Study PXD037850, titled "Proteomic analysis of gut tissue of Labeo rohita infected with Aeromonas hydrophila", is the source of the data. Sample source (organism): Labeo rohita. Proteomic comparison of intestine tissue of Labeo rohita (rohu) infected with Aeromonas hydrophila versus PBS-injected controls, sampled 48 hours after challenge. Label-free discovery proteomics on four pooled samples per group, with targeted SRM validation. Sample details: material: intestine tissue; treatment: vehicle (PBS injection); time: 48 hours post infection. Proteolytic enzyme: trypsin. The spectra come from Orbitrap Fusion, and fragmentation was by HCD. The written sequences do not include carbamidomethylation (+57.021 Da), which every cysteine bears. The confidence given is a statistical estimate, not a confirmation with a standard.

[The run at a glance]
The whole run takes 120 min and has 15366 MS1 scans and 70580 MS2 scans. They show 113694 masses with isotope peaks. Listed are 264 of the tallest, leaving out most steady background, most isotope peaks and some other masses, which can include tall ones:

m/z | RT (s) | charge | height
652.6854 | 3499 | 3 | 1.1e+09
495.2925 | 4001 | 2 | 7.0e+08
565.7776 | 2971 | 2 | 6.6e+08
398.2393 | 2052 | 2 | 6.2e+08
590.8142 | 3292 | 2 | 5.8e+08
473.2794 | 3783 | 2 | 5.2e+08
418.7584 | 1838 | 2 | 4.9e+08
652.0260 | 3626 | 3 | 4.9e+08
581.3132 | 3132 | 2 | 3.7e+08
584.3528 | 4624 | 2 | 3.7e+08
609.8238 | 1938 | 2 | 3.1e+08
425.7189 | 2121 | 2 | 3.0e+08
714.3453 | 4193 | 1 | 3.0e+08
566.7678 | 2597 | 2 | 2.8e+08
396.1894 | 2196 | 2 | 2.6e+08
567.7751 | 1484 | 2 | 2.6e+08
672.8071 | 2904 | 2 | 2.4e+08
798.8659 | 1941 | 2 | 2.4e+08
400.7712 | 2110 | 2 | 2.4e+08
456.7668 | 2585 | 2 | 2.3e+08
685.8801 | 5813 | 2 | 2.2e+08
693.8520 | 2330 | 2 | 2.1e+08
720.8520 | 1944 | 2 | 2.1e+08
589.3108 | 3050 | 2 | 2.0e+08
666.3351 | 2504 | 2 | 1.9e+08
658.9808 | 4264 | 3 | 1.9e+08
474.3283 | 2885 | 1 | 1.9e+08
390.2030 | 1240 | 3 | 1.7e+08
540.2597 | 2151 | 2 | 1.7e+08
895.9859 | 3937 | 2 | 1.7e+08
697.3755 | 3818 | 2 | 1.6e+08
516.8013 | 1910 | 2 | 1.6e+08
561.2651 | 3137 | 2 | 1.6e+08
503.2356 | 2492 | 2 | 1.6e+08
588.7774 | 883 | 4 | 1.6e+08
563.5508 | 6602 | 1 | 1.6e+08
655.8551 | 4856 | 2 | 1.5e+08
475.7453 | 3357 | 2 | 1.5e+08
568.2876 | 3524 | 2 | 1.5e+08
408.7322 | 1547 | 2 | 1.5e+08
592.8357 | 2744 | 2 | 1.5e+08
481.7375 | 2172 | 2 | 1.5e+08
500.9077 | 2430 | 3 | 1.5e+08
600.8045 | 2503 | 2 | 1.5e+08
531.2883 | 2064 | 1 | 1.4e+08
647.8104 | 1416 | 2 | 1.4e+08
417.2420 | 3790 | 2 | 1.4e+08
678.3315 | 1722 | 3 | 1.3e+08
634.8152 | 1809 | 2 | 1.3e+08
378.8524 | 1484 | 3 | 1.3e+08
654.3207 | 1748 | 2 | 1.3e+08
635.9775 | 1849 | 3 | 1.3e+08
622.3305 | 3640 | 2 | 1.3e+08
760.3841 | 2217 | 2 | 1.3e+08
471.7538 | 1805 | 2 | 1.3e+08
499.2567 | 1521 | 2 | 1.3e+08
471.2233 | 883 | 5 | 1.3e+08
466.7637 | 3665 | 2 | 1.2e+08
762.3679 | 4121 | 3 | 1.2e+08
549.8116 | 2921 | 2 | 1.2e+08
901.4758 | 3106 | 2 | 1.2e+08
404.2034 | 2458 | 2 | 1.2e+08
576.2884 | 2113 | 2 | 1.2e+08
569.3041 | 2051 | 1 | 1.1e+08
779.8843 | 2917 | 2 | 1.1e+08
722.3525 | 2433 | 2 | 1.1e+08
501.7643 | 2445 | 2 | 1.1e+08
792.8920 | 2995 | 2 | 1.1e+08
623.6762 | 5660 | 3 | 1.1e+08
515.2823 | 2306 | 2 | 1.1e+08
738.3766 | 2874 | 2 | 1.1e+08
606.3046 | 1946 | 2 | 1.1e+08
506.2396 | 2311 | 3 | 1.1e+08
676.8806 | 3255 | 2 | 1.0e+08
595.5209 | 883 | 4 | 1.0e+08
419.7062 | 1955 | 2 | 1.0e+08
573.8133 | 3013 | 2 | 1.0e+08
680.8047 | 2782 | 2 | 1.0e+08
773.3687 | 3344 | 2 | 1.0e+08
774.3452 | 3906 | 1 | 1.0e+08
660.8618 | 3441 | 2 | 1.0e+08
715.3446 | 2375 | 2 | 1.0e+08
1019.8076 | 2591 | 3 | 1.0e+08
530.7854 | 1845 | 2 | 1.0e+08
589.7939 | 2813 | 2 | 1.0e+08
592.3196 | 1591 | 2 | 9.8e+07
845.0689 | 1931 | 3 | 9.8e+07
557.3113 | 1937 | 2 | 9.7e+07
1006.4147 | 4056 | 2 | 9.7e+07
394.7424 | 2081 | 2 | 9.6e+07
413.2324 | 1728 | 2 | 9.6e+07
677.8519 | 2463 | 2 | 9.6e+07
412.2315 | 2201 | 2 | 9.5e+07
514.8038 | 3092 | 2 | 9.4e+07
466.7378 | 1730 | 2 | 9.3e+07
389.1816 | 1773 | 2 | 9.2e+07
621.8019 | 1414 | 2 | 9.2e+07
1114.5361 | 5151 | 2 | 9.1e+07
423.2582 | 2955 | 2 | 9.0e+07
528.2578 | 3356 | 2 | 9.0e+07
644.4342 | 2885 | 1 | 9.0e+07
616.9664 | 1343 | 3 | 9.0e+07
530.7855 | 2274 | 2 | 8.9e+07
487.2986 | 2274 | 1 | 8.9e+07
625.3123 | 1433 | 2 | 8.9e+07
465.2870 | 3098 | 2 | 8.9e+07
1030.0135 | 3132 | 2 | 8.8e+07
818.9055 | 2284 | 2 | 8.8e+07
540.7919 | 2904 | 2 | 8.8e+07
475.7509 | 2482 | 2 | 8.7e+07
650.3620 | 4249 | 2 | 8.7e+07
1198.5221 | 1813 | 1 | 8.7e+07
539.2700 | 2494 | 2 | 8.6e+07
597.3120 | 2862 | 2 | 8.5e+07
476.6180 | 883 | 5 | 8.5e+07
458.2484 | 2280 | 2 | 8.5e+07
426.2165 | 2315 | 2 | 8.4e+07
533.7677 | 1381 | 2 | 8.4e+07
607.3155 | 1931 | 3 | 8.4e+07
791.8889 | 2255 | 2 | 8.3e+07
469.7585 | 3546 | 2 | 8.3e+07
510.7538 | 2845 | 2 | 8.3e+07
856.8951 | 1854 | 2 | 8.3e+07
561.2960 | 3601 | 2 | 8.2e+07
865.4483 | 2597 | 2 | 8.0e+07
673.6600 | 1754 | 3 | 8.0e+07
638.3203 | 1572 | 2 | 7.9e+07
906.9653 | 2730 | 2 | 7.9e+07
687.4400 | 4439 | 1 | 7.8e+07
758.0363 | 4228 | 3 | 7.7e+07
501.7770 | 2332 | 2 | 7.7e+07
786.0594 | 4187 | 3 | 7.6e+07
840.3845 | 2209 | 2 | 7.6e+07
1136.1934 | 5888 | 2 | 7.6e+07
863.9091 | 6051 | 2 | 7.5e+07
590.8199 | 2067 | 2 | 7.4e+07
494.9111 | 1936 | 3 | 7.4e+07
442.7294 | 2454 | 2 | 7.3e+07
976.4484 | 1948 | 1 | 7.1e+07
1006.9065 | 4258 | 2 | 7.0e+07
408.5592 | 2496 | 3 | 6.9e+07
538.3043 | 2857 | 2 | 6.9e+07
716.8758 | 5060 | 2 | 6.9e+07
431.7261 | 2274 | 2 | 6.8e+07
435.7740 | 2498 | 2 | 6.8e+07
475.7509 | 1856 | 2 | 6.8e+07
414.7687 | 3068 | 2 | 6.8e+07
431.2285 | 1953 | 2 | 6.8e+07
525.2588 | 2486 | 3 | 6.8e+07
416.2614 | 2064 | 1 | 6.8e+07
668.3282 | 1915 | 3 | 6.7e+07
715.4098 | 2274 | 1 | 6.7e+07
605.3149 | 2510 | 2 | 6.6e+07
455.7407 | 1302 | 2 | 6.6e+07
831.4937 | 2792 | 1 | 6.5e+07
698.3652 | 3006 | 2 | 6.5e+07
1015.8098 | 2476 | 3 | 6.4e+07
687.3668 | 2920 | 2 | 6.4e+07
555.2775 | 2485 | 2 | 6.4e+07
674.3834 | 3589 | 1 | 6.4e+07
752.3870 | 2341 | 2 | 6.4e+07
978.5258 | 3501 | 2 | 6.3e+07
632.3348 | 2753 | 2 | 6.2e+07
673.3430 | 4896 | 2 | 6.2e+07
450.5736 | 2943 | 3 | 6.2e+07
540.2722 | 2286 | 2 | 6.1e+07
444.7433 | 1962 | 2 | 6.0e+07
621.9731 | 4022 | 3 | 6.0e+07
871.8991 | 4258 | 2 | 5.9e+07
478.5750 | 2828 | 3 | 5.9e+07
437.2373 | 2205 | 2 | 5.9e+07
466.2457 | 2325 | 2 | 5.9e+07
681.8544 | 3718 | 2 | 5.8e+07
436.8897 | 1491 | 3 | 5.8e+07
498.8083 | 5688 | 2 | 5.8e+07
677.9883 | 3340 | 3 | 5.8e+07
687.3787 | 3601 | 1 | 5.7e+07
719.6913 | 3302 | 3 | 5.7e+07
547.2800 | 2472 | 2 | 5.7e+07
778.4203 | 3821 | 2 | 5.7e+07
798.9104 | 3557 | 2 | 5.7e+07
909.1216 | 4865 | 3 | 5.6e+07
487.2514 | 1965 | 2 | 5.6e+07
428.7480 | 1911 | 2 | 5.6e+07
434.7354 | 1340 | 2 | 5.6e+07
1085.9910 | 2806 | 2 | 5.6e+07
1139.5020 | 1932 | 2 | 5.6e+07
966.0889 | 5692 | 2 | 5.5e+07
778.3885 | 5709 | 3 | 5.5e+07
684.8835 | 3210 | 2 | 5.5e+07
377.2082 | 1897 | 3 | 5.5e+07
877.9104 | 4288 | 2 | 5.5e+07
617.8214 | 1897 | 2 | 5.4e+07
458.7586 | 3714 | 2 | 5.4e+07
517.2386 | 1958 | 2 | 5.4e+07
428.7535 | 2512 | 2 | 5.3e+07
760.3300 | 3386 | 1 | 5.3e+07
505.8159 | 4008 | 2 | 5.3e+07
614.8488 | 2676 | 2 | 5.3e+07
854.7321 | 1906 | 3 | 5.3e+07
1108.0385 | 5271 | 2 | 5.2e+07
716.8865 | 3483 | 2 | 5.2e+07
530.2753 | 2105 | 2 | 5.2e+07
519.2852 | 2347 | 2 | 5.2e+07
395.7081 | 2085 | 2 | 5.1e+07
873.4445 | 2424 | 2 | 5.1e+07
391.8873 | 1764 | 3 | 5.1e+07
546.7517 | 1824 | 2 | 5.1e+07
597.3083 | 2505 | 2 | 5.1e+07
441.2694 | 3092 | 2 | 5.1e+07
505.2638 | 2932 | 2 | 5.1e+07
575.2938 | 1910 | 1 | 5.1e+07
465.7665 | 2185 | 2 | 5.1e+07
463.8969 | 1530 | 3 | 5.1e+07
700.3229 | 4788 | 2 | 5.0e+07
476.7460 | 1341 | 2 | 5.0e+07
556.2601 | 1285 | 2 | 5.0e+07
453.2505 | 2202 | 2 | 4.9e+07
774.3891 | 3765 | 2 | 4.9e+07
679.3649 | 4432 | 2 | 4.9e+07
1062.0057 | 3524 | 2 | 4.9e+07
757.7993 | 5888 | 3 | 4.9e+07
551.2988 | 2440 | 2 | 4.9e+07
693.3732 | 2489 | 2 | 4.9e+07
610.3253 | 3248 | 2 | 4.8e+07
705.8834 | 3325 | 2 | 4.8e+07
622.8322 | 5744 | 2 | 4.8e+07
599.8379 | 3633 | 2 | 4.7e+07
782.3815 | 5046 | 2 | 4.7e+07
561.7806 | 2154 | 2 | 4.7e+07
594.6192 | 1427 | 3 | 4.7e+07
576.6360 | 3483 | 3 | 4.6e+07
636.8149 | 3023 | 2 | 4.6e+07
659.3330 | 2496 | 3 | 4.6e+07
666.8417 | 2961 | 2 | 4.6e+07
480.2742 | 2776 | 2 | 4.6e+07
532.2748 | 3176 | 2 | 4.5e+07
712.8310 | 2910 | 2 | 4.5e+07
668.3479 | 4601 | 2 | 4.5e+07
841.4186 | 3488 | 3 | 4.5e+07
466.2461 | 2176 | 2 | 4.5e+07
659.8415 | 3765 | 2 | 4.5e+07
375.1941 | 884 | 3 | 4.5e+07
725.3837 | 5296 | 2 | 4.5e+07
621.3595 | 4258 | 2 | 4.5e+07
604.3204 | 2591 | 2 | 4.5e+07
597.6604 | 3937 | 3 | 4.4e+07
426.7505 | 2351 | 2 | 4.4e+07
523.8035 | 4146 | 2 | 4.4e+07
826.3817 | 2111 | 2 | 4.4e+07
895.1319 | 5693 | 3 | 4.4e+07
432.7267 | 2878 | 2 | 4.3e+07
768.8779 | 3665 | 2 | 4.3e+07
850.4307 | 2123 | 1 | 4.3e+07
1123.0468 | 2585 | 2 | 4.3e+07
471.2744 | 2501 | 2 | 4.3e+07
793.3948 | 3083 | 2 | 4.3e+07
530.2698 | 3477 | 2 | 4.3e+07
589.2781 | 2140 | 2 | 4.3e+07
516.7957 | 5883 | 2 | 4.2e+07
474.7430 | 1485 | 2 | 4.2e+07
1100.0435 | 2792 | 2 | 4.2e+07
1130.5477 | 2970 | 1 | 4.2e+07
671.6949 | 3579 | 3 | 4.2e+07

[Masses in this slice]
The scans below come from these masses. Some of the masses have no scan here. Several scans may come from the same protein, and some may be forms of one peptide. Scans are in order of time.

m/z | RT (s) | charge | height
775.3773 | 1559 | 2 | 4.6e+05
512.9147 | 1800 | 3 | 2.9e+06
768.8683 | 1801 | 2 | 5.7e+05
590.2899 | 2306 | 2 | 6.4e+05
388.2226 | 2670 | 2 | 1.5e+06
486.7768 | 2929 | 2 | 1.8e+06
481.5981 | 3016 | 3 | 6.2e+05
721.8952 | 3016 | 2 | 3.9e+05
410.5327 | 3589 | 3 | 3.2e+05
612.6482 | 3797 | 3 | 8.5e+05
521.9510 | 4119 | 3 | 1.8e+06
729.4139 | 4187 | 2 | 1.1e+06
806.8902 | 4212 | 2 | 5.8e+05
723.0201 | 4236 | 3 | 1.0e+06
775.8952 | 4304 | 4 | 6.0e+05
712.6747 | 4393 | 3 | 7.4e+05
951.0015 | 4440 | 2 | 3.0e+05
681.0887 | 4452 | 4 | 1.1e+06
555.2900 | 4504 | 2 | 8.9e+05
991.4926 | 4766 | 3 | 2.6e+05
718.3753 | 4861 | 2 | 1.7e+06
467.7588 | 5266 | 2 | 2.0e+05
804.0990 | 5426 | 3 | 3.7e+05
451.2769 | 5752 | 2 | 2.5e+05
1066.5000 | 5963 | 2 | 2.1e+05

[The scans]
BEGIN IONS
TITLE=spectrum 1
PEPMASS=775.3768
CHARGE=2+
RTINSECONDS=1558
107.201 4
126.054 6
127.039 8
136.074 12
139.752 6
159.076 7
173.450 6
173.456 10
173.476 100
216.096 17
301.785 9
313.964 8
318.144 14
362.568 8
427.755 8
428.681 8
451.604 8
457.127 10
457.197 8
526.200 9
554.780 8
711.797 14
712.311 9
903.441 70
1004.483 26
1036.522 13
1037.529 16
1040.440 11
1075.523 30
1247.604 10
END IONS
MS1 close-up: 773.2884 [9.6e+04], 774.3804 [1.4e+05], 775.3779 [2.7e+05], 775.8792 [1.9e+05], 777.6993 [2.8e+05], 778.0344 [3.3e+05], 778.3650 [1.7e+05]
Potential peptides:
  SQSTAATPSSTSAPTR - 90%
Explained peaks: [(903.441, "y9"), (1004.483, "y10"), (1075.523, "y11"), (1247.604, "y13"), (216.096, "b2"), (457.197, "b5-H2O")]

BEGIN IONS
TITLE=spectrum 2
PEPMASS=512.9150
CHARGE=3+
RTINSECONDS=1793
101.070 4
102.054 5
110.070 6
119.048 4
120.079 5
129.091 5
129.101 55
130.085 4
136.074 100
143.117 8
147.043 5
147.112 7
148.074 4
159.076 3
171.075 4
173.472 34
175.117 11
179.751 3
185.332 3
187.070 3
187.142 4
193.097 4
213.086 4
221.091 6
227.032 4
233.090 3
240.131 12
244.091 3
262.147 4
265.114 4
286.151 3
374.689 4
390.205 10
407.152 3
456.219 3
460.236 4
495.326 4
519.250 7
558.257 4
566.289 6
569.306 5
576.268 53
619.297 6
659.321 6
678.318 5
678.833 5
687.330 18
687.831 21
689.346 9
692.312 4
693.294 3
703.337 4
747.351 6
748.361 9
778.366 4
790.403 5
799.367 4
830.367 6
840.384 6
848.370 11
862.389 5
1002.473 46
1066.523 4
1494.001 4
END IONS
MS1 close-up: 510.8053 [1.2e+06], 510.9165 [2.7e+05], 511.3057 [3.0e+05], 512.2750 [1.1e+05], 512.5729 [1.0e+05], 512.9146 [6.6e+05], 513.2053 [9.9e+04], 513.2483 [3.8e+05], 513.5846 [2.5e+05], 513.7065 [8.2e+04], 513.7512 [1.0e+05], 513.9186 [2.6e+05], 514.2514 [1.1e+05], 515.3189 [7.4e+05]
Potential peptides:
  YGGEKPDTLGENTR - 99%
Explained peaks: [(175.117, "y1"), (390.205, "y3"), (519.250, "y4"), (576.268, "y5"), (689.346, "y6"), (790.403, "y7"), (1002.473, "y9"), (687.330, "y13 2+"), (221.091, "b2"), (407.152, "b4"), (848.370, "b8"), (558.257, "y5-H2O"), (678.318, "y13-H2O 2+"), (830.367, "b8-H2O"), (193.097, "a2"), (159.076, "internal-GE-CO"), (187.070, "internal-GE"), (213.086, "internal-PD"), (244.091, "internal-EN"), (102.054, "imm(E)"), (136.074, "imm(Y)"), (687.831, "y13 2+ isotope")]

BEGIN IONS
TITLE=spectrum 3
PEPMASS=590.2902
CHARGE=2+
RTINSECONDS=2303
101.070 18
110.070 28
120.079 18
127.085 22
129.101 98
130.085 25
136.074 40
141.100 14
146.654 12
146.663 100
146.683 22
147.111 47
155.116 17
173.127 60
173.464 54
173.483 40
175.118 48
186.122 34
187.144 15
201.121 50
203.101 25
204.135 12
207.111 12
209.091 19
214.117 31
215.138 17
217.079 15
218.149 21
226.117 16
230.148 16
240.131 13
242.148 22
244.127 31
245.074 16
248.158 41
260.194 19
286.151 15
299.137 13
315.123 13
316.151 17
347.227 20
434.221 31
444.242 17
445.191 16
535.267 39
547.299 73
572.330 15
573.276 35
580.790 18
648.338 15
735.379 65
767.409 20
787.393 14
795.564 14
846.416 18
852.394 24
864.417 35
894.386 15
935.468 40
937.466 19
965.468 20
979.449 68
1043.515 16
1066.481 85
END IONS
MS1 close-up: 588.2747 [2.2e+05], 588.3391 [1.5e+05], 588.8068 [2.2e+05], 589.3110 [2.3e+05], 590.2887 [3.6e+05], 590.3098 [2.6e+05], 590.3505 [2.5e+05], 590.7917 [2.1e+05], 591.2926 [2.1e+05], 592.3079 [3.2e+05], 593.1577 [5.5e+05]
Potential peptides:
  LSDESLTSEAK - 99%
Explained peaks: [(147.111, "y1"), (218.149, "y2"), (434.221, "y4"), (535.267, "y5"), (648.338, "y6"), (735.379, "y7"), (864.417, "y8"), (979.449, "y9"), (1066.481, "y10"), (201.121, "b2"), (316.151, "b3"), (445.191, "b4"), (129.101, "y1-H2O"), (130.085, "y1-NH3"), (846.416, "y8-H2O"), (173.127, "a2")]

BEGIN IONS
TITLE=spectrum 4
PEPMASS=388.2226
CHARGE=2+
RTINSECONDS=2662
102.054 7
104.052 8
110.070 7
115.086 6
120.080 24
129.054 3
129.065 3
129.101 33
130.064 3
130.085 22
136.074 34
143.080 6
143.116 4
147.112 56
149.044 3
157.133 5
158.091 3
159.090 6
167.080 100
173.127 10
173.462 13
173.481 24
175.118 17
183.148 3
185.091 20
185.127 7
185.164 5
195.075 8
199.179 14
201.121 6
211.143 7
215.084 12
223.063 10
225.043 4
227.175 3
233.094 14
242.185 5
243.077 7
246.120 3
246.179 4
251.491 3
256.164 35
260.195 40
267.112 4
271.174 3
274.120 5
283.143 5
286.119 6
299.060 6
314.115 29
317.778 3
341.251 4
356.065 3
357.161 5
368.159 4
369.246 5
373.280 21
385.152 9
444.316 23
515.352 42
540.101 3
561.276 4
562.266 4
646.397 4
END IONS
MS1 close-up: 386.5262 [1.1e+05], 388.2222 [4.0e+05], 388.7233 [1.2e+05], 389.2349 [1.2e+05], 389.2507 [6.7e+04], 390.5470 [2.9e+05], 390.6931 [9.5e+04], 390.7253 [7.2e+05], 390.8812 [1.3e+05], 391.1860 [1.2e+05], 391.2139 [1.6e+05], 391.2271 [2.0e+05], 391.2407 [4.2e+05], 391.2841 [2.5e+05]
Potential peptides:
  EMAALIK - 99%
Explained peaks: [(147.112, "y1"), (260.195, "y2"), (373.280, "y3"), (444.316, "y4"), (515.352, "y5"), (646.397, "y6"), (129.101, "y1-H2O"), (130.085, "y1-NH3"), (242.185, "y2-H2O"), (243.077, "b2-H2O"), (314.115, "b3-H2O"), (385.152, "b4-H2O"), (102.054, "a1"), (233.094, "a2"), (256.164, "internal-AAL"), (274.120, "internal-MAA"), (369.246, "internal-AALI"), (104.052, "imm(M)")]

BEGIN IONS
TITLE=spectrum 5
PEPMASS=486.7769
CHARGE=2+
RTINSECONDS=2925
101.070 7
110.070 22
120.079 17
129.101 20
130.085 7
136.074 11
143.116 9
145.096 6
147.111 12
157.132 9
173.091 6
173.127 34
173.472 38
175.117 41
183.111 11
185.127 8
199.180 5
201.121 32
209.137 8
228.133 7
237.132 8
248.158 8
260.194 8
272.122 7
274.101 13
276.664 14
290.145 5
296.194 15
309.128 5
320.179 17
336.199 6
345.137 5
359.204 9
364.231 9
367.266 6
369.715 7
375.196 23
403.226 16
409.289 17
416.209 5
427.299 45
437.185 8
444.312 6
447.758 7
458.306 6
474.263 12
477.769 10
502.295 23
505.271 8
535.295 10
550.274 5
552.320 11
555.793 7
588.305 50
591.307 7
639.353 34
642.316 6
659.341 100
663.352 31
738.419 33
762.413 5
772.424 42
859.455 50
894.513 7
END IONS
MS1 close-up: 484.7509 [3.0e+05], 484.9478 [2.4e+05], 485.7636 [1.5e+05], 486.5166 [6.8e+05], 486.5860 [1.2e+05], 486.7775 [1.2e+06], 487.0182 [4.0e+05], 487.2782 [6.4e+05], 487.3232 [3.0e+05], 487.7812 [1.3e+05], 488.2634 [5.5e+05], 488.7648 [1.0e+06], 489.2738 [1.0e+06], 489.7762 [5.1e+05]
Potential peptides:
  LSIANVAER - 99%
Explained peaks: [(175.117, "y1"), (375.196, "y3"), (474.263, "y4"), (588.305, "y5"), (659.341, "y6"), (772.424, "y7"), (859.455, "y8"), (201.121, "b2"), (642.316, "y6-NH3"), (183.111, "b2-H2O"), (296.194, "b3-H2O"), (173.127, "a2"), (477.769, "parent-H2O 2+"), (157.132, "internal-IA-CO"), (185.127, "internal-IA")]

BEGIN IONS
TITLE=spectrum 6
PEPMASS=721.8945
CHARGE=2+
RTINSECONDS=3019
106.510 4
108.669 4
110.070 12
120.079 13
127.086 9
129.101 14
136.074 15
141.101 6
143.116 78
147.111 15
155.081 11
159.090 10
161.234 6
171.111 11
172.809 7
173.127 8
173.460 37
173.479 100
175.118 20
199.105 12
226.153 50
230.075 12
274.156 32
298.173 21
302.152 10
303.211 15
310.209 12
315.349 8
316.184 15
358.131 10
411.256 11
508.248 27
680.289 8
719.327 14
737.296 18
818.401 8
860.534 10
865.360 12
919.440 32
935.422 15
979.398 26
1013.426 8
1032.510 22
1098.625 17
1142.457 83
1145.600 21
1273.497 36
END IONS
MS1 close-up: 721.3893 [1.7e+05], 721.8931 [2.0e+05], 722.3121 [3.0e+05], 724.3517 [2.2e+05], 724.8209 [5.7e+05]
Potential peptides:
  TPVLLTVGEDDKR - 99%
Explained peaks: [(175.118, "y1"), (303.211, "y2"), (719.327, "y6"), (818.401, "y7"), (919.440, "y8"), (1032.510, "y9"), (1145.600, "y10"), (199.105, "b2"), (298.173, "b3"), (411.256, "b4"), (508.248, "y9-NH3 2+"), (171.111, "a2"), (310.209, "internal-PVL")]

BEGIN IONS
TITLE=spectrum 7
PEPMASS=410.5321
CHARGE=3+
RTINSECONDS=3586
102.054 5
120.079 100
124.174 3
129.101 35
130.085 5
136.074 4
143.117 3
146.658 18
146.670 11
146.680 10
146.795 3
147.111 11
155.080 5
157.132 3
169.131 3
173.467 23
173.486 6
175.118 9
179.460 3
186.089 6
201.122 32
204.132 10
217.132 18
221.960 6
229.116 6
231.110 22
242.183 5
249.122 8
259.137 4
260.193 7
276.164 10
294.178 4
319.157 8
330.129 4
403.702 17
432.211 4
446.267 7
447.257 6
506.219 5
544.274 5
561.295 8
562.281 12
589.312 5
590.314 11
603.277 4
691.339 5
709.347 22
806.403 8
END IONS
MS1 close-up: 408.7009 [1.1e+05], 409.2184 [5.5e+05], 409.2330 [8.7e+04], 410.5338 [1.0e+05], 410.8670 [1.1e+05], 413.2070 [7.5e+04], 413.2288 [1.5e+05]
Potential peptides:
  EFFPFDKDGK - 99%
Explained peaks: [(147.111, "y1"), (204.132, "y2"), (319.157, "y3"), (447.257, "y4"), (562.281, "y5"), (709.347, "y6"), (806.403, "y7"), (403.702, "y7 2+"), (129.101, "y1-H2O"), (130.085, "y1-NH3"), (544.274, "y5-H2O"), (691.339, "y6-H2O"), (102.054, "a1"), (249.122, "a2"), (506.219, "internal-FDKD"), (603.277, "internal-PFDKD"), (120.079, "imm(F)")]

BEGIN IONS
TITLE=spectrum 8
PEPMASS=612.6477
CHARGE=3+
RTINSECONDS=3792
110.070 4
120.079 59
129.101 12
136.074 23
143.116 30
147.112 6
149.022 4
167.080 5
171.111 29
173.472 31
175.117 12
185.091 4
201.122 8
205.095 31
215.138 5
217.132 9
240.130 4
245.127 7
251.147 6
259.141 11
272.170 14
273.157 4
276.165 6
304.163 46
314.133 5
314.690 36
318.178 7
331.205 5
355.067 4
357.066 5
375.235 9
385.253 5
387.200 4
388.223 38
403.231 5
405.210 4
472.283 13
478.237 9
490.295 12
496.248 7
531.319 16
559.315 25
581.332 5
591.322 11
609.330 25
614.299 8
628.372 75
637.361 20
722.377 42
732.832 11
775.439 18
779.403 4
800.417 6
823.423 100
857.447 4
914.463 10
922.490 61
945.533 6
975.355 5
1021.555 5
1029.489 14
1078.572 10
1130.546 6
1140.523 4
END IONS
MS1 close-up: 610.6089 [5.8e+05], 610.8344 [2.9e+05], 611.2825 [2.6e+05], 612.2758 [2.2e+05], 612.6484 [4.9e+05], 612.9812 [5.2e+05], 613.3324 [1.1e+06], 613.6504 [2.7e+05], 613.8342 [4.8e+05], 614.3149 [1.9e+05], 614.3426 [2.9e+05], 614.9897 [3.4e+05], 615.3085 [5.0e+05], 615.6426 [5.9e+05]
Potential peptides:
  IHGSTIPTDGGYFTLTR - 99%
Explained peaks: [(175.117, "y1"), (276.165, "y2"), (490.295, "y4"), (637.361, "y5"), (800.417, "y6"), (857.447, "y7"), (914.463, "y8"), (1029.489, "y9"), (1130.546, "y10"), (614.299, "y11 2+"), (251.147, "b2"), (496.248, "b5"), (609.330, "b6"), (259.141, "y2-NH3"), (472.283, "y4-H2O"), (478.237, "b5-H2O"), (591.322, "b6-H2O"), (581.332, "a6"), (314.133, "internal-PTD"), (110.070, "imm(H)"), (120.079, "imm(F)"), (136.074, "imm(Y)")]

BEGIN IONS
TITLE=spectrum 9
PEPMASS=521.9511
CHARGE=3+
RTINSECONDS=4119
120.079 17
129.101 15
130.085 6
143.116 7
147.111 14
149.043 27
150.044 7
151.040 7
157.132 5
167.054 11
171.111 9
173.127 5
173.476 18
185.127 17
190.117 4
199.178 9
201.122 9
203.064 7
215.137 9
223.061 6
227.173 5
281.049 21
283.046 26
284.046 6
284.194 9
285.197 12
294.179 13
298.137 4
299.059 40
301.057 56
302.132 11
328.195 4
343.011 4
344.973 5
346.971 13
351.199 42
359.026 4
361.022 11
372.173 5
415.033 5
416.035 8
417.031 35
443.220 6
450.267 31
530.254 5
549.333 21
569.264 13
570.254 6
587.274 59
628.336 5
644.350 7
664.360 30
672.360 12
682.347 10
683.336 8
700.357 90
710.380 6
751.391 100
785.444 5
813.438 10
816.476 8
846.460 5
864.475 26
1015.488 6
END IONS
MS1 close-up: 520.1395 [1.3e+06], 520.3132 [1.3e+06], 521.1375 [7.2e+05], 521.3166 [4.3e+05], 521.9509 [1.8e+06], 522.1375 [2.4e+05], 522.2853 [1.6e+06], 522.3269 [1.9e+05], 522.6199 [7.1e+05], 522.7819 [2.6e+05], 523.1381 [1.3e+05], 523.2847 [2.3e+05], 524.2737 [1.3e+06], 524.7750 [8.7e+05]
Potential peptides:
  KAQDSGLLSDVVGFK - 99%
Explained peaks: [(147.111, "y1"), (294.179, "y2"), (351.199, "y3"), (450.267, "y4"), (549.333, "y5"), (664.360, "y6"), (751.391, "y7"), (864.475, "y8"), (328.195, "b3"), (443.220, "b4"), (530.254, "b5"), (587.274, "b6"), (700.357, "b7"), (813.438, "b8"), (1015.488, "b10"), (129.101, "y1-H2O"), (130.085, "y1-NH3"), (846.460, "y8-H2O"), (569.264, "b6-H2O"), (682.347, "b7-H2O"), (683.336, "b7-NH3"), (672.360, "a7"), (785.444, "a8"), (143.116, "internal-GL-CO"), (171.111, "internal-GL"), (173.127, "internal-LS-CO"), (199.178, "internal-LL-CO"), (201.122, "internal-LS"), (203.064, "internal-DS"), (227.173, "internal-LL"), (284.194, "internal-GLL"), (302.132, "internal-SDV"), (120.079, "imm(F)")]

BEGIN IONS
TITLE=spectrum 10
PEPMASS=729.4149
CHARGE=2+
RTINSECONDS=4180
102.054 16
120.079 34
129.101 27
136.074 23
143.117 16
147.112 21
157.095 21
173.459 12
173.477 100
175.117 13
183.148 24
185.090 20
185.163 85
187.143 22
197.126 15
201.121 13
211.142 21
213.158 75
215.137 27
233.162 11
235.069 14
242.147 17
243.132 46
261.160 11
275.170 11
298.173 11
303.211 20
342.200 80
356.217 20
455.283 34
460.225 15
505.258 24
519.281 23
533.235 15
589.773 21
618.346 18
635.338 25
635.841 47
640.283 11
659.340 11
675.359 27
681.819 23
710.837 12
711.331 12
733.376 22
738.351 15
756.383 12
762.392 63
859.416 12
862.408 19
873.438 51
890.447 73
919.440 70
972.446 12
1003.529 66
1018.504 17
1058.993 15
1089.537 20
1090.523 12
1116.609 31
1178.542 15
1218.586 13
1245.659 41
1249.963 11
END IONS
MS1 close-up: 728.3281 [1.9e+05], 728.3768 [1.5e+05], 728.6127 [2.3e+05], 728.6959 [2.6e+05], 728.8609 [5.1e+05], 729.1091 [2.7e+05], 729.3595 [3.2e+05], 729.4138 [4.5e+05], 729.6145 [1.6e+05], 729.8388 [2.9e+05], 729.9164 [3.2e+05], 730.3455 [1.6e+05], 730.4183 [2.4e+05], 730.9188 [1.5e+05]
Potential peptides:
  VLELIQSGITEGAK - 99%
Explained peaks: [(147.112, "y1"), (275.170, "y3"), (505.258, "y5"), (618.346, "y6"), (675.359, "y7"), (762.392, "y8"), (890.447, "y9"), (1003.529, "y10"), (1116.609, "y11"), (1245.659, "y12"), (213.158, "b2"), (342.200, "b3"), (455.283, "b4"), (129.101, "y1-H2O"), (201.121, "y2-NH3"), (185.163, "a2"), (187.143, "internal-IT-CO"), (197.126, "internal-IT-H2O"), (215.137, "internal-IT"), (242.147, "internal-IQ"), (243.132, "internal-LE"), (356.217, "internal-LEL"), (102.054, "imm(E)")]

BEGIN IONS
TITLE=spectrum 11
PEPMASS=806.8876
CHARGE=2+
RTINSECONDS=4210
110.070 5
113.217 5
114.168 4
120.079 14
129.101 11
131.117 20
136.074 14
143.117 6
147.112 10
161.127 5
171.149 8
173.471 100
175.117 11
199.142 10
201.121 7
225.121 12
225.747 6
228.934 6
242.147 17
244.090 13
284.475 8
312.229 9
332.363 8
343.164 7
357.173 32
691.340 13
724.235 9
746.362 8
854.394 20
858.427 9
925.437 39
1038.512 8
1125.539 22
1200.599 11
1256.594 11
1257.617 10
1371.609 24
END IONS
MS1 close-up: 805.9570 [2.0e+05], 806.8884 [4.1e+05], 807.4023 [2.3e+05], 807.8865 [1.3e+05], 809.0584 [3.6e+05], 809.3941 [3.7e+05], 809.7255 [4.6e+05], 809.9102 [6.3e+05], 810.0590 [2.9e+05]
Potential peptides:
  LQDMSIAYCDGVLK - 99%
Explained peaks: [(147.112, "y1"), (691.340, "y6"), (854.394, "y7"), (925.437, "y8"), (1038.512, "y9"), (1125.539, "y10"), (1256.594, "y11"), (1371.609, "y12"), (242.147, "b2"), (357.173, "b3"), (129.101, "y1-H2O"), (225.121, "b2-NH3"), (201.121, "internal-SI"), (244.090, "internal-QD"), (136.074, "imm(Y)")]

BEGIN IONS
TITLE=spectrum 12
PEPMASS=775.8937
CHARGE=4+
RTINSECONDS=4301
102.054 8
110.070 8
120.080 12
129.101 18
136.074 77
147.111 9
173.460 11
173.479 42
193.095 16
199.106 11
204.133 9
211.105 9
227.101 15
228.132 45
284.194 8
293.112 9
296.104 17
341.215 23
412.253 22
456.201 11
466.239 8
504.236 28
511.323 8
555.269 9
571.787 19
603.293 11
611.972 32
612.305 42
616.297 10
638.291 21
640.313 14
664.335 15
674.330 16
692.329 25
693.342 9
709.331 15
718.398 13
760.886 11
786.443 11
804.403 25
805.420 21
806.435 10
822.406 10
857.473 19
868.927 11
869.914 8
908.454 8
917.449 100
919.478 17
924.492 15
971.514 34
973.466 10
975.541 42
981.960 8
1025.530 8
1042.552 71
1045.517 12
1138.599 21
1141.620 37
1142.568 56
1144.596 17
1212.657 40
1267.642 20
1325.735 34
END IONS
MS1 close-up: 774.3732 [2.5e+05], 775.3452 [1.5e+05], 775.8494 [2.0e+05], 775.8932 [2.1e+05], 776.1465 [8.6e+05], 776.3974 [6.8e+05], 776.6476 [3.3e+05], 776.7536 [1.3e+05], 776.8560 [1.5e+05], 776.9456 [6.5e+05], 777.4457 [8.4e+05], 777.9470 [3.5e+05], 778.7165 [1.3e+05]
Potential peptides:
  KLFTLDSLGYEPESAAVHPGGGTVAVGGADGK - 90%
Explained peaks: [(147.111, "y1"), (204.133, "y2"), (504.236, "y6"), (466.239, "y11 2+"), (1045.517, "y13"), (1142.568, "y14"), (571.787, "y14 2+"), (640.313, "y15 2+"), (760.886, "y18 2+"), (804.403, "y19 2+"), (868.927, "y20 2+"), (917.449, "y21 2+"), (611.972, "y21 3+"), (981.960, "y22 2+"), (709.331, "y23 3+"), (718.398, "b6"), (975.541, "b9"), (1138.599, "b10"), (1267.642, "b11"), (129.101, "y1-H2O"), (199.106, "internal-EP-CO"), (227.101, "internal-EP"), (228.132, "internal-AVG"), (293.112, "internal-YE"), (456.201, "internal-PESAA"), (555.269, "internal-PESAAV"), (102.054, "imm(E)"), (110.070, "imm(H)"), (120.080, "imm(F)"), (136.074, "imm(Y)"), (612.305, "y21 3+ isotope")]

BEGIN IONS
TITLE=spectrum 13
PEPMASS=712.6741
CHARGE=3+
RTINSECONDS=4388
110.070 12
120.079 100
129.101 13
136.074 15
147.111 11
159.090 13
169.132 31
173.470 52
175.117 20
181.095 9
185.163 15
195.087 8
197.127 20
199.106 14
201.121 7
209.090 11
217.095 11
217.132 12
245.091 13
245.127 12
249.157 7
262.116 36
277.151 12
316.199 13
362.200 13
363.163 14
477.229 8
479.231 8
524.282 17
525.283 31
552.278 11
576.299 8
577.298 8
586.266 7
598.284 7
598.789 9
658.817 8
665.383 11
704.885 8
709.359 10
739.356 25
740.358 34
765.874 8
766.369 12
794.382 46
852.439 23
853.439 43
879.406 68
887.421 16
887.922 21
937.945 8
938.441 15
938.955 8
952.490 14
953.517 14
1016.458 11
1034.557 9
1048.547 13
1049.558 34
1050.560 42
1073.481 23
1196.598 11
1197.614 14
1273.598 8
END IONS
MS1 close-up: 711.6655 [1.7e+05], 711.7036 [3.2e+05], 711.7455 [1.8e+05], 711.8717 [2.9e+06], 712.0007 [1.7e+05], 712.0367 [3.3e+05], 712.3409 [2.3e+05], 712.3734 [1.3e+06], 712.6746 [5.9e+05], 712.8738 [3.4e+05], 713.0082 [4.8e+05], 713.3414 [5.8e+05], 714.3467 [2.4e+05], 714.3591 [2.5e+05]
Potential peptides:
  FNTWGGSLSLGHPFAATGCR - 90%
Explained peaks: [(175.117, "y1"), (879.406, "y8"), (1016.458, "y9"), (1073.481, "y10"), (1273.598, "y12"), (765.874, "y15 2+"), (794.382, "y16 2+"), (887.421, "y17 2+"), (937.945, "y18 2+"), (262.116, "b2"), (363.163, "b3"), (245.091, "b2-NH3"), (110.070, "imm(H)"), (120.079, "imm(F)"), (159.090, "imm(W)"), (766.369, "y15 2+ isotope"), (887.922, "y17 2+ isotope"), (938.441, "y18 2+ isotope")]
Apparently also in the isolation window: EPFPVIYVDSQK, charge 2, m/z 711.37; its peaks: y1 147.111, y3 362.200, y4 477.229, y6 739.356, y7 852.439

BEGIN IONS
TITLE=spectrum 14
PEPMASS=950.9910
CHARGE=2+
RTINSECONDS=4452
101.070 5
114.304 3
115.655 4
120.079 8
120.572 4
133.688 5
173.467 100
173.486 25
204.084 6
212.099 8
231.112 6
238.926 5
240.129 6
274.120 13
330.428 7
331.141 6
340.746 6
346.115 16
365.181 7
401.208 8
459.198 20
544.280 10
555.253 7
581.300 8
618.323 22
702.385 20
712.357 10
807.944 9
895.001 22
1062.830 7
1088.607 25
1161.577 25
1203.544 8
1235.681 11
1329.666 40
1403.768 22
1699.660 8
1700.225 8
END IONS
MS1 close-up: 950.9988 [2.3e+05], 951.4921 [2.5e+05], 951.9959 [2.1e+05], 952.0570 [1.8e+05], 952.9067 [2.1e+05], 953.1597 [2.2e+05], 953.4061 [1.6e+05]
Potential peptides:
  LCGQIPAPPSYVPGVMSK - 45%
  LCGQLPAPPSYVPGVMSK - 45%
Explained peaks (first sequence): [(365.181, "y3"), (618.323, "y6"), (1161.577, "y11"), (581.300, "y11 2+"), (1329.666, "y13"), (274.120, "b2"), (331.141, "b3"), (459.198, "b4"), (555.253, "b5-NH3"), (346.115, "internal-CGQ"), (101.070, "imm(Q)")]

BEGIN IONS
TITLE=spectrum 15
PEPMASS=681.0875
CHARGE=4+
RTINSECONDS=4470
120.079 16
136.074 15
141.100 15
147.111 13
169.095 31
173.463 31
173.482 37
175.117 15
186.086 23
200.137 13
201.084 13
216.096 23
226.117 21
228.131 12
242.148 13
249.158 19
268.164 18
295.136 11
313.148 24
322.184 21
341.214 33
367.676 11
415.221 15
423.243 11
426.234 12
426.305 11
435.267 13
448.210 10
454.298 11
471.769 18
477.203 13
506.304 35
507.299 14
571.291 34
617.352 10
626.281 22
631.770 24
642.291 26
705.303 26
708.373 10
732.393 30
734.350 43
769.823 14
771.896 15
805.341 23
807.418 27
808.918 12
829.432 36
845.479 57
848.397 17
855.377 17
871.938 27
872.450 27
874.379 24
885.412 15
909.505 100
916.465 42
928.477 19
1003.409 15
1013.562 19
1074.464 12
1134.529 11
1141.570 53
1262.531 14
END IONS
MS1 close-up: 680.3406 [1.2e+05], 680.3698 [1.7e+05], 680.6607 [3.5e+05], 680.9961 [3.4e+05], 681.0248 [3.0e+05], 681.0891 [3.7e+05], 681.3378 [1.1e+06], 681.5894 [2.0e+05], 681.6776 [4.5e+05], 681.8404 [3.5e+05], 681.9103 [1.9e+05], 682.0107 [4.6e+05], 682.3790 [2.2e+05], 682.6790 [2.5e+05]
Potential peptides:
  LAHLAPELPAVAEFSTAETMGHSADR - 99%
Explained peaks: [(175.117, "y1"), (448.210, "y4"), (642.291, "y6"), (874.379, "y8"), (1003.409, "y9"), (1262.531, "y12"), (631.770, "y12 2+"), (705.303, "y13 2+"), (769.823, "y14 2+"), (805.341, "y15 2+"), (626.281, "y18 3+"), (322.184, "b3"), (435.267, "b4"), (506.304, "b5"), (732.393, "b7"), (845.479, "b8"), (423.243, "b8 2+"), (471.769, "b9 2+"), (1013.562, "b10"), (216.096, "y4-NH3 2+"), (242.148, "internal-AVA"), (268.164, "internal-PAV"), (120.079, "imm(F)")]
Apparently also in the isolation window: NTNFPSQLPQSPDIDTLR, charge 3, m/z 681.68; its peaks: b4 477.203, y5 617.352, y7 829.432, y8 916.465, y10 1141.570

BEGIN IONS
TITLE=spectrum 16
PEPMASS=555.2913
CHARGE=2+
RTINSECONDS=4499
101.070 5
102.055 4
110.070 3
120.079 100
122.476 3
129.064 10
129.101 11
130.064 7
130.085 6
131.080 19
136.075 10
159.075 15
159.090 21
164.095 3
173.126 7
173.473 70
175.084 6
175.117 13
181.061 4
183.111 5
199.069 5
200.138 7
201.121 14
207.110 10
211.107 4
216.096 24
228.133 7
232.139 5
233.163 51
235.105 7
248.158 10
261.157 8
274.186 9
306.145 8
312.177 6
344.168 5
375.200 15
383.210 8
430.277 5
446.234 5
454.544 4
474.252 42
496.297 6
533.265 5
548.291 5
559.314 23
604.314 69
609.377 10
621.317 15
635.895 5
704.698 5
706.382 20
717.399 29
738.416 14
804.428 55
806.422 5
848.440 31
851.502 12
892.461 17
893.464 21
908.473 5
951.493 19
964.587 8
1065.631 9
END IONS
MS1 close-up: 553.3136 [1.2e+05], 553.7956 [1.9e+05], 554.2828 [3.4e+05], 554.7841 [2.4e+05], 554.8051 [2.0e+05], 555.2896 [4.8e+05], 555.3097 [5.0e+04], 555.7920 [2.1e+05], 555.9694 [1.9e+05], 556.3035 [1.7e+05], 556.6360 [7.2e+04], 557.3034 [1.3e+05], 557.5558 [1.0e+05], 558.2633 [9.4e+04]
Potential peptides:
  SAFSLGSVWR - 99%
Explained peaks: [(175.117, "y1"), (604.314, "y5"), (717.399, "y6"), (804.428, "y7"), (951.493, "y8"), (159.075, "b2"), (306.145, "b3"), (344.168, "y2-NH3"), (131.080, "a2"), (120.079, "imm(F)"), (159.090, "imm(W)")]
Apparently also in the isolation window: GAGTNEATIIEIIAHR, charge 3, m/z 555.97; its peaks: b2 129.064, y2 312.177, y3 383.210, y4 496.297, y5 609.377, y6 738.416, y7 851.502, y8 964.587, y9 1065.631

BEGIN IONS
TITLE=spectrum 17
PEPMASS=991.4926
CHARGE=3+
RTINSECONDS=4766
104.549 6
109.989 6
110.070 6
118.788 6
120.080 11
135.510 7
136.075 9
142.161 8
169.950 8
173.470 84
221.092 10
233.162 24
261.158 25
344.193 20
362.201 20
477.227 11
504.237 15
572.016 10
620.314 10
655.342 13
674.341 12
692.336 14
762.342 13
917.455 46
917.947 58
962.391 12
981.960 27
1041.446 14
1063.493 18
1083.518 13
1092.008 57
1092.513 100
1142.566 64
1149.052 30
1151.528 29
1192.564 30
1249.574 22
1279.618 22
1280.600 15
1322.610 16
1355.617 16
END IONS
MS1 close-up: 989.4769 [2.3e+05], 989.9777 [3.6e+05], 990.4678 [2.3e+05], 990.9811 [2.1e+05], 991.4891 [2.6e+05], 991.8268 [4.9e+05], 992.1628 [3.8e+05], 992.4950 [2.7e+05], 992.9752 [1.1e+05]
Against scan 12, this peptide measures about 128.09 Da lighter. Shared peaks include that scan's y6, y14, y21 2+ and y22 2+.
Potential peptides:
  LFTLDSLGYEPESAAVHPGGGTVAVGGADGK - 90%
Explained peaks: [(504.237, "y6"), (674.341, "y8"), (1142.566, "y14"), (1279.618, "y15"), (917.455, "y21 2+"), (981.960, "y22 2+"), (1063.493, "y23 2+"), (1092.008, "y24 2+"), (1249.574, "y27 2+"), (261.158, "b2"), (362.201, "b3"), (1083.518, "y24-NH3 2+"), (344.193, "b3-H2O"), (233.162, "a2"), (477.227, "internal-FTLD"), (110.070, "imm(H)"), (120.080, "imm(F)"), (136.075, "imm(Y)"), (1092.513, "y24 2+ isotope")]

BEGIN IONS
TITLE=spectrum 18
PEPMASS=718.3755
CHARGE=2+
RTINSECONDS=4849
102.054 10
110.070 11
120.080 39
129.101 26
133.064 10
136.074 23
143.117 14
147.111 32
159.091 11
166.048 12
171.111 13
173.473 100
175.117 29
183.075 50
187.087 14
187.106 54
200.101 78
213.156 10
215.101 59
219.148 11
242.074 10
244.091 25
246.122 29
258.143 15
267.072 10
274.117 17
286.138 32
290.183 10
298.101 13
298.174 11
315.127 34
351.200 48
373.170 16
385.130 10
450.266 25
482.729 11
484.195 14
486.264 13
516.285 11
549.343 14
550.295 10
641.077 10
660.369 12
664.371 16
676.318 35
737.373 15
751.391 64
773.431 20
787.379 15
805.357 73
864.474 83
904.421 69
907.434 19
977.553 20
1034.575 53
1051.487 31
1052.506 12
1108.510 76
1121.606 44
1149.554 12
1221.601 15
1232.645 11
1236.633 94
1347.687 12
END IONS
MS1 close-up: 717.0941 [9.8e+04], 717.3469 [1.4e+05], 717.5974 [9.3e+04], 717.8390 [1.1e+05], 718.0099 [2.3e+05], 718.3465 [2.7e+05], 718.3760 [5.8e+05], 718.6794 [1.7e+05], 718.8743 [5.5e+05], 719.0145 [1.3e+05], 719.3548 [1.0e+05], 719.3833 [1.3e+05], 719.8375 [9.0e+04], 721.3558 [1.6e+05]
Relative to scan 9, the neutral mass is about 128.10 Da lighter. Recurring here: that scan's y1, y3, y4, y7 and y8. Moved by the same mass: that scan's b3 to 200.101 (b2 here), b4 to 315.127 (b3 here).
Potential peptides:
  AQDSGLLSDVVGFK - 99%
Explained peaks: [(147.111, "y1"), (351.200, "y3"), (450.266, "y4"), (751.391, "y7"), (864.474, "y8"), (977.553, "y9"), (1034.575, "y10"), (1121.606, "y11"), (1236.633, "y12"), (200.101, "b2"), (315.127, "b3"), (129.101, "y1-H2O"), (183.075, "b2-NH3"), (298.101, "b3-NH3"), (385.130, "b4-NH3"), (143.117, "internal-GL-CO"), (171.111, "internal-GL"), (187.106, "internal-DV-CO"), (215.101, "internal-DV"), (244.091, "internal-QD"), (258.143, "internal-SGL"), (373.170, "internal-DSGL"), (120.080, "imm(F)")]

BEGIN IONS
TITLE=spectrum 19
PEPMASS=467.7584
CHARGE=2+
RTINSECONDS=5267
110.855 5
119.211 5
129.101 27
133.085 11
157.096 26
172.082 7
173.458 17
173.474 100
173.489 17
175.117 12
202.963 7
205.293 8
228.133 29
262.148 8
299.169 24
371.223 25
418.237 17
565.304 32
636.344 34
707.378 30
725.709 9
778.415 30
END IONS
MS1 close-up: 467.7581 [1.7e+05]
Potential peptides:
  [Carbamyl]-LAAAFGVSR - 85%
Explained peaks: [(175.117, "y1"), (262.148, "y2"), (418.237, "y4"), (565.304, "y5"), (636.344, "y6"), (707.378, "y7"), (778.415, "y8"), (157.096, "b1"), (228.133, "b2"), (299.169, "b3"), (129.101, "a1")]

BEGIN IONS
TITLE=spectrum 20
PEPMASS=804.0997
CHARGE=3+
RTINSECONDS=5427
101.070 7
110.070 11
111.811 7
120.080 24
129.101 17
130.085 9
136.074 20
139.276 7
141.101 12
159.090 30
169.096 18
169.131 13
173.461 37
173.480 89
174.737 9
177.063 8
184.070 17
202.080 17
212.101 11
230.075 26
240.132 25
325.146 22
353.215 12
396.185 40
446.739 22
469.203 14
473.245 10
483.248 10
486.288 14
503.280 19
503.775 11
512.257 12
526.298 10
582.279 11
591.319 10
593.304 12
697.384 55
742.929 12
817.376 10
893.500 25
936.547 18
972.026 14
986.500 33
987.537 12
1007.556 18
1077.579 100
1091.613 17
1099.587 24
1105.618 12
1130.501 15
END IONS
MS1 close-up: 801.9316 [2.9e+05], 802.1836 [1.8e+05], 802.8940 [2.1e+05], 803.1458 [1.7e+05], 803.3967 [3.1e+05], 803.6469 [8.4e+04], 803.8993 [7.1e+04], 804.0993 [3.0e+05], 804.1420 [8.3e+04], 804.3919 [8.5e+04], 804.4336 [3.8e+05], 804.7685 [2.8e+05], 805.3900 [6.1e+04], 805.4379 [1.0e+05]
Potential peptides:
  NDPAALMASLHLVPSPVPNPEIK - 90%
Explained peaks: [(486.288, "y4"), (697.384, "y6"), (893.500, "y8"), (1077.579, "y10"), (230.075, "b2"), (469.203, "b5"), (582.279, "b6"), (129.101, "y1-H2O"), (130.085, "y1-NH3"), (202.080, "a2"), (240.132, "internal-PAA"), (353.215, "internal-PAAL"), (110.070, "imm(H)")]

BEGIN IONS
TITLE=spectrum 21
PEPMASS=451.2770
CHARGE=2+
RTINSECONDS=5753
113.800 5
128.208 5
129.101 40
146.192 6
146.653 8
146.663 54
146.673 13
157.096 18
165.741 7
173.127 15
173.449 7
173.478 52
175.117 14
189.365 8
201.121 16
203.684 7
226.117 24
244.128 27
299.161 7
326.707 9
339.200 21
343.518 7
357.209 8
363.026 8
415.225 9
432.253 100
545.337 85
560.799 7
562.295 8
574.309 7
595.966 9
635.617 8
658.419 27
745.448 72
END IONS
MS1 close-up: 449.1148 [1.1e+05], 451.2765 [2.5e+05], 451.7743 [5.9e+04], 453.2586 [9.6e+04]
Potential peptides:
  [Carbamyl]-LSLLGSIR - 90%
Explained peaks: [(175.117, "y1"), (432.253, "y4"), (545.337, "y5"), (658.419, "y6"), (745.448, "y7"), (157.096, "b1"), (244.128, "b2"), (357.209, "b3"), (415.225, "y4-NH3"), (226.117, "b2-H2O"), (339.200, "b3-H2O"), (129.101, "a1"), (173.127, "internal-SL-CO"), (201.121, "internal-SL")]

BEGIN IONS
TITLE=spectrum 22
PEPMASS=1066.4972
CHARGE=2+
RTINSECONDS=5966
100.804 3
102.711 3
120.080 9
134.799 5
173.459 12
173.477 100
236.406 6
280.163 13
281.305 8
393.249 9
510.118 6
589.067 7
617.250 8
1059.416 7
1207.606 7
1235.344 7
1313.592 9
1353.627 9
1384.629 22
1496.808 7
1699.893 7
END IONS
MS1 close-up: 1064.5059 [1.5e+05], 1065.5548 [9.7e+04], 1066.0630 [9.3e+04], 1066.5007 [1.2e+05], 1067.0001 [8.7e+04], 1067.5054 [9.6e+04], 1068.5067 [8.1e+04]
Potential peptides: not identified

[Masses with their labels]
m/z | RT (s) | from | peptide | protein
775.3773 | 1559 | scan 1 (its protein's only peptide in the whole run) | SQSTAATPSSTSAPTR | Proteasomal ubiquitin receptor ADRM1 (A0ABQ8LHD9) (rests on one peptide)
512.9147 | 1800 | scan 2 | YGGEKPDTLGENTR | glucuronosyltransferase (A0A498NCL0)
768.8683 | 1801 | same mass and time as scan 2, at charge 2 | YGGEKPDTLGENTR | glucuronosyltransferase (A0A498NCL0)
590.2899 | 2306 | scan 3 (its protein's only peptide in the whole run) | LSDESLTSEAK | Thimet oligopeptidase (A0A498LQ71) (rests on one peptide)
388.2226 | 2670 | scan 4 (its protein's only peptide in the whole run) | EMAALIK | Aspartate aminotransferase, mitochondrial (A0ABQ8LSF5) (rests on one peptide)
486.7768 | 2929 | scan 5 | LSIANVAER | glucuronosyltransferase (A0A498NCL0)
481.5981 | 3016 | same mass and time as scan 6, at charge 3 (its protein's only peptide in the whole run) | TPVLLTVGEDDKR | Acylamino-acid-releasing enzyme (A0A498MLK0) (rests on one peptide)
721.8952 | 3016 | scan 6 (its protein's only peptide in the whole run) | TPVLLTVGEDDKR | Acylamino-acid-releasing enzyme (A0A498MLK0) (rests on one peptide)
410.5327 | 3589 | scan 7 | EFFPFDKDGK | aldose reductase (A0A498M9J6)
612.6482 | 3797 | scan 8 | IHGSTIPTDGGYFTLTR | Retinal dehydrogenase 2 (A0A498L6Y8)
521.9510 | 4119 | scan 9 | KAQDSGLLSDVVGFK | Trifunctional enzyme subunit beta, mitochondrial (A0ABQ8LQM2)
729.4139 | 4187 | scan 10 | VLELIQSGITEGAK | Retinal dehydrogenase 2 (A0A498L6Y8)
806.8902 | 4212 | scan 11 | LQDMSIAYCDGVLK | glucuronosyltransferase (A0A498NCL0)
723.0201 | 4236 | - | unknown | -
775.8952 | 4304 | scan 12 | KLFTLDSLGYEPESAAVHPGGGTVAVGGADGK | WD repeat-containing 1 (A0A498MPH1)
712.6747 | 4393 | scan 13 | FNTWGGSLSLGHPFAATGCR | Trifunctional enzyme subunit beta, mitochondrial (A0ABQ8LQM2)
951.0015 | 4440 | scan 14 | LCGQIPAPPSYVPGVMSK (I or L uncertain) | glucuronosyltransferase (A0A498NCL0)
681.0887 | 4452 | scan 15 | LAHLAPELPAVAEFSTAETMGHSADR | Trifunctional enzyme subunit beta, mitochondrial (A0ABQ8LQM2)
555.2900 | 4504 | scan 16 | SAFSLGSVWR | Retinal dehydrogenase 2 (A0A498L6Y8)
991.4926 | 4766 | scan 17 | LFTLDSLGYEPESAAVHPGGGTVAVGGADGK | WD repeat-containing 1 (A0A498MPH1)
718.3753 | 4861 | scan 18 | AQDSGLLSDVVGFK | Trifunctional enzyme subunit beta, mitochondrial (A0ABQ8LQM2)
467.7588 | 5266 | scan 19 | [Carbamyl]-LAAAFGVSR | Trifunctional enzyme subunit beta, mitochondrial (A0ABQ8LQM2)
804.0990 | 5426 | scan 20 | NDPAALMASLHLVPSPVPNPEIK | Retinal dehydrogenase 2 (A0A498L6Y8)
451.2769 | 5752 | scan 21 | [Carbamyl]-LSLLGSIR | Trifunctional enzyme subunit beta, mitochondrial (A0ABQ8LQM2)
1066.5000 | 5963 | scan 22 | unknown | -

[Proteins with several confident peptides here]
- Scans 2, 5, 11 and 14: 4 peptides of glucuronosyltransferase (ROHU_019039, A0A498NCL0). These scans cover residues 116-129, 171-197 and 335-348 of its 641 residues.
- Scans 8, 10, 16 and 20: 4 peptides of Retinal dehydrogenase 2 (ROHU_034142, A0A498L6Y8). These scans cover residues 14-36, 51-60, 122-138 and 336-349 of its 483 residues.
- Scans 9, 13, 15, 18, 19 and 21: 6 peptides of Trifunctional enzyme subunit beta, mitochondrial (H4Q32_015150, A0ABQ8LQM2). These scans cover residues 174-216, 232-246 and 370-389 of its 427 residues.
- Scans 12 and 17: 2 peptides of WD repeat-containing 1 (ROHU_006830, A0A498MPH1). These scans cover residues 32-63 of its 201 residues.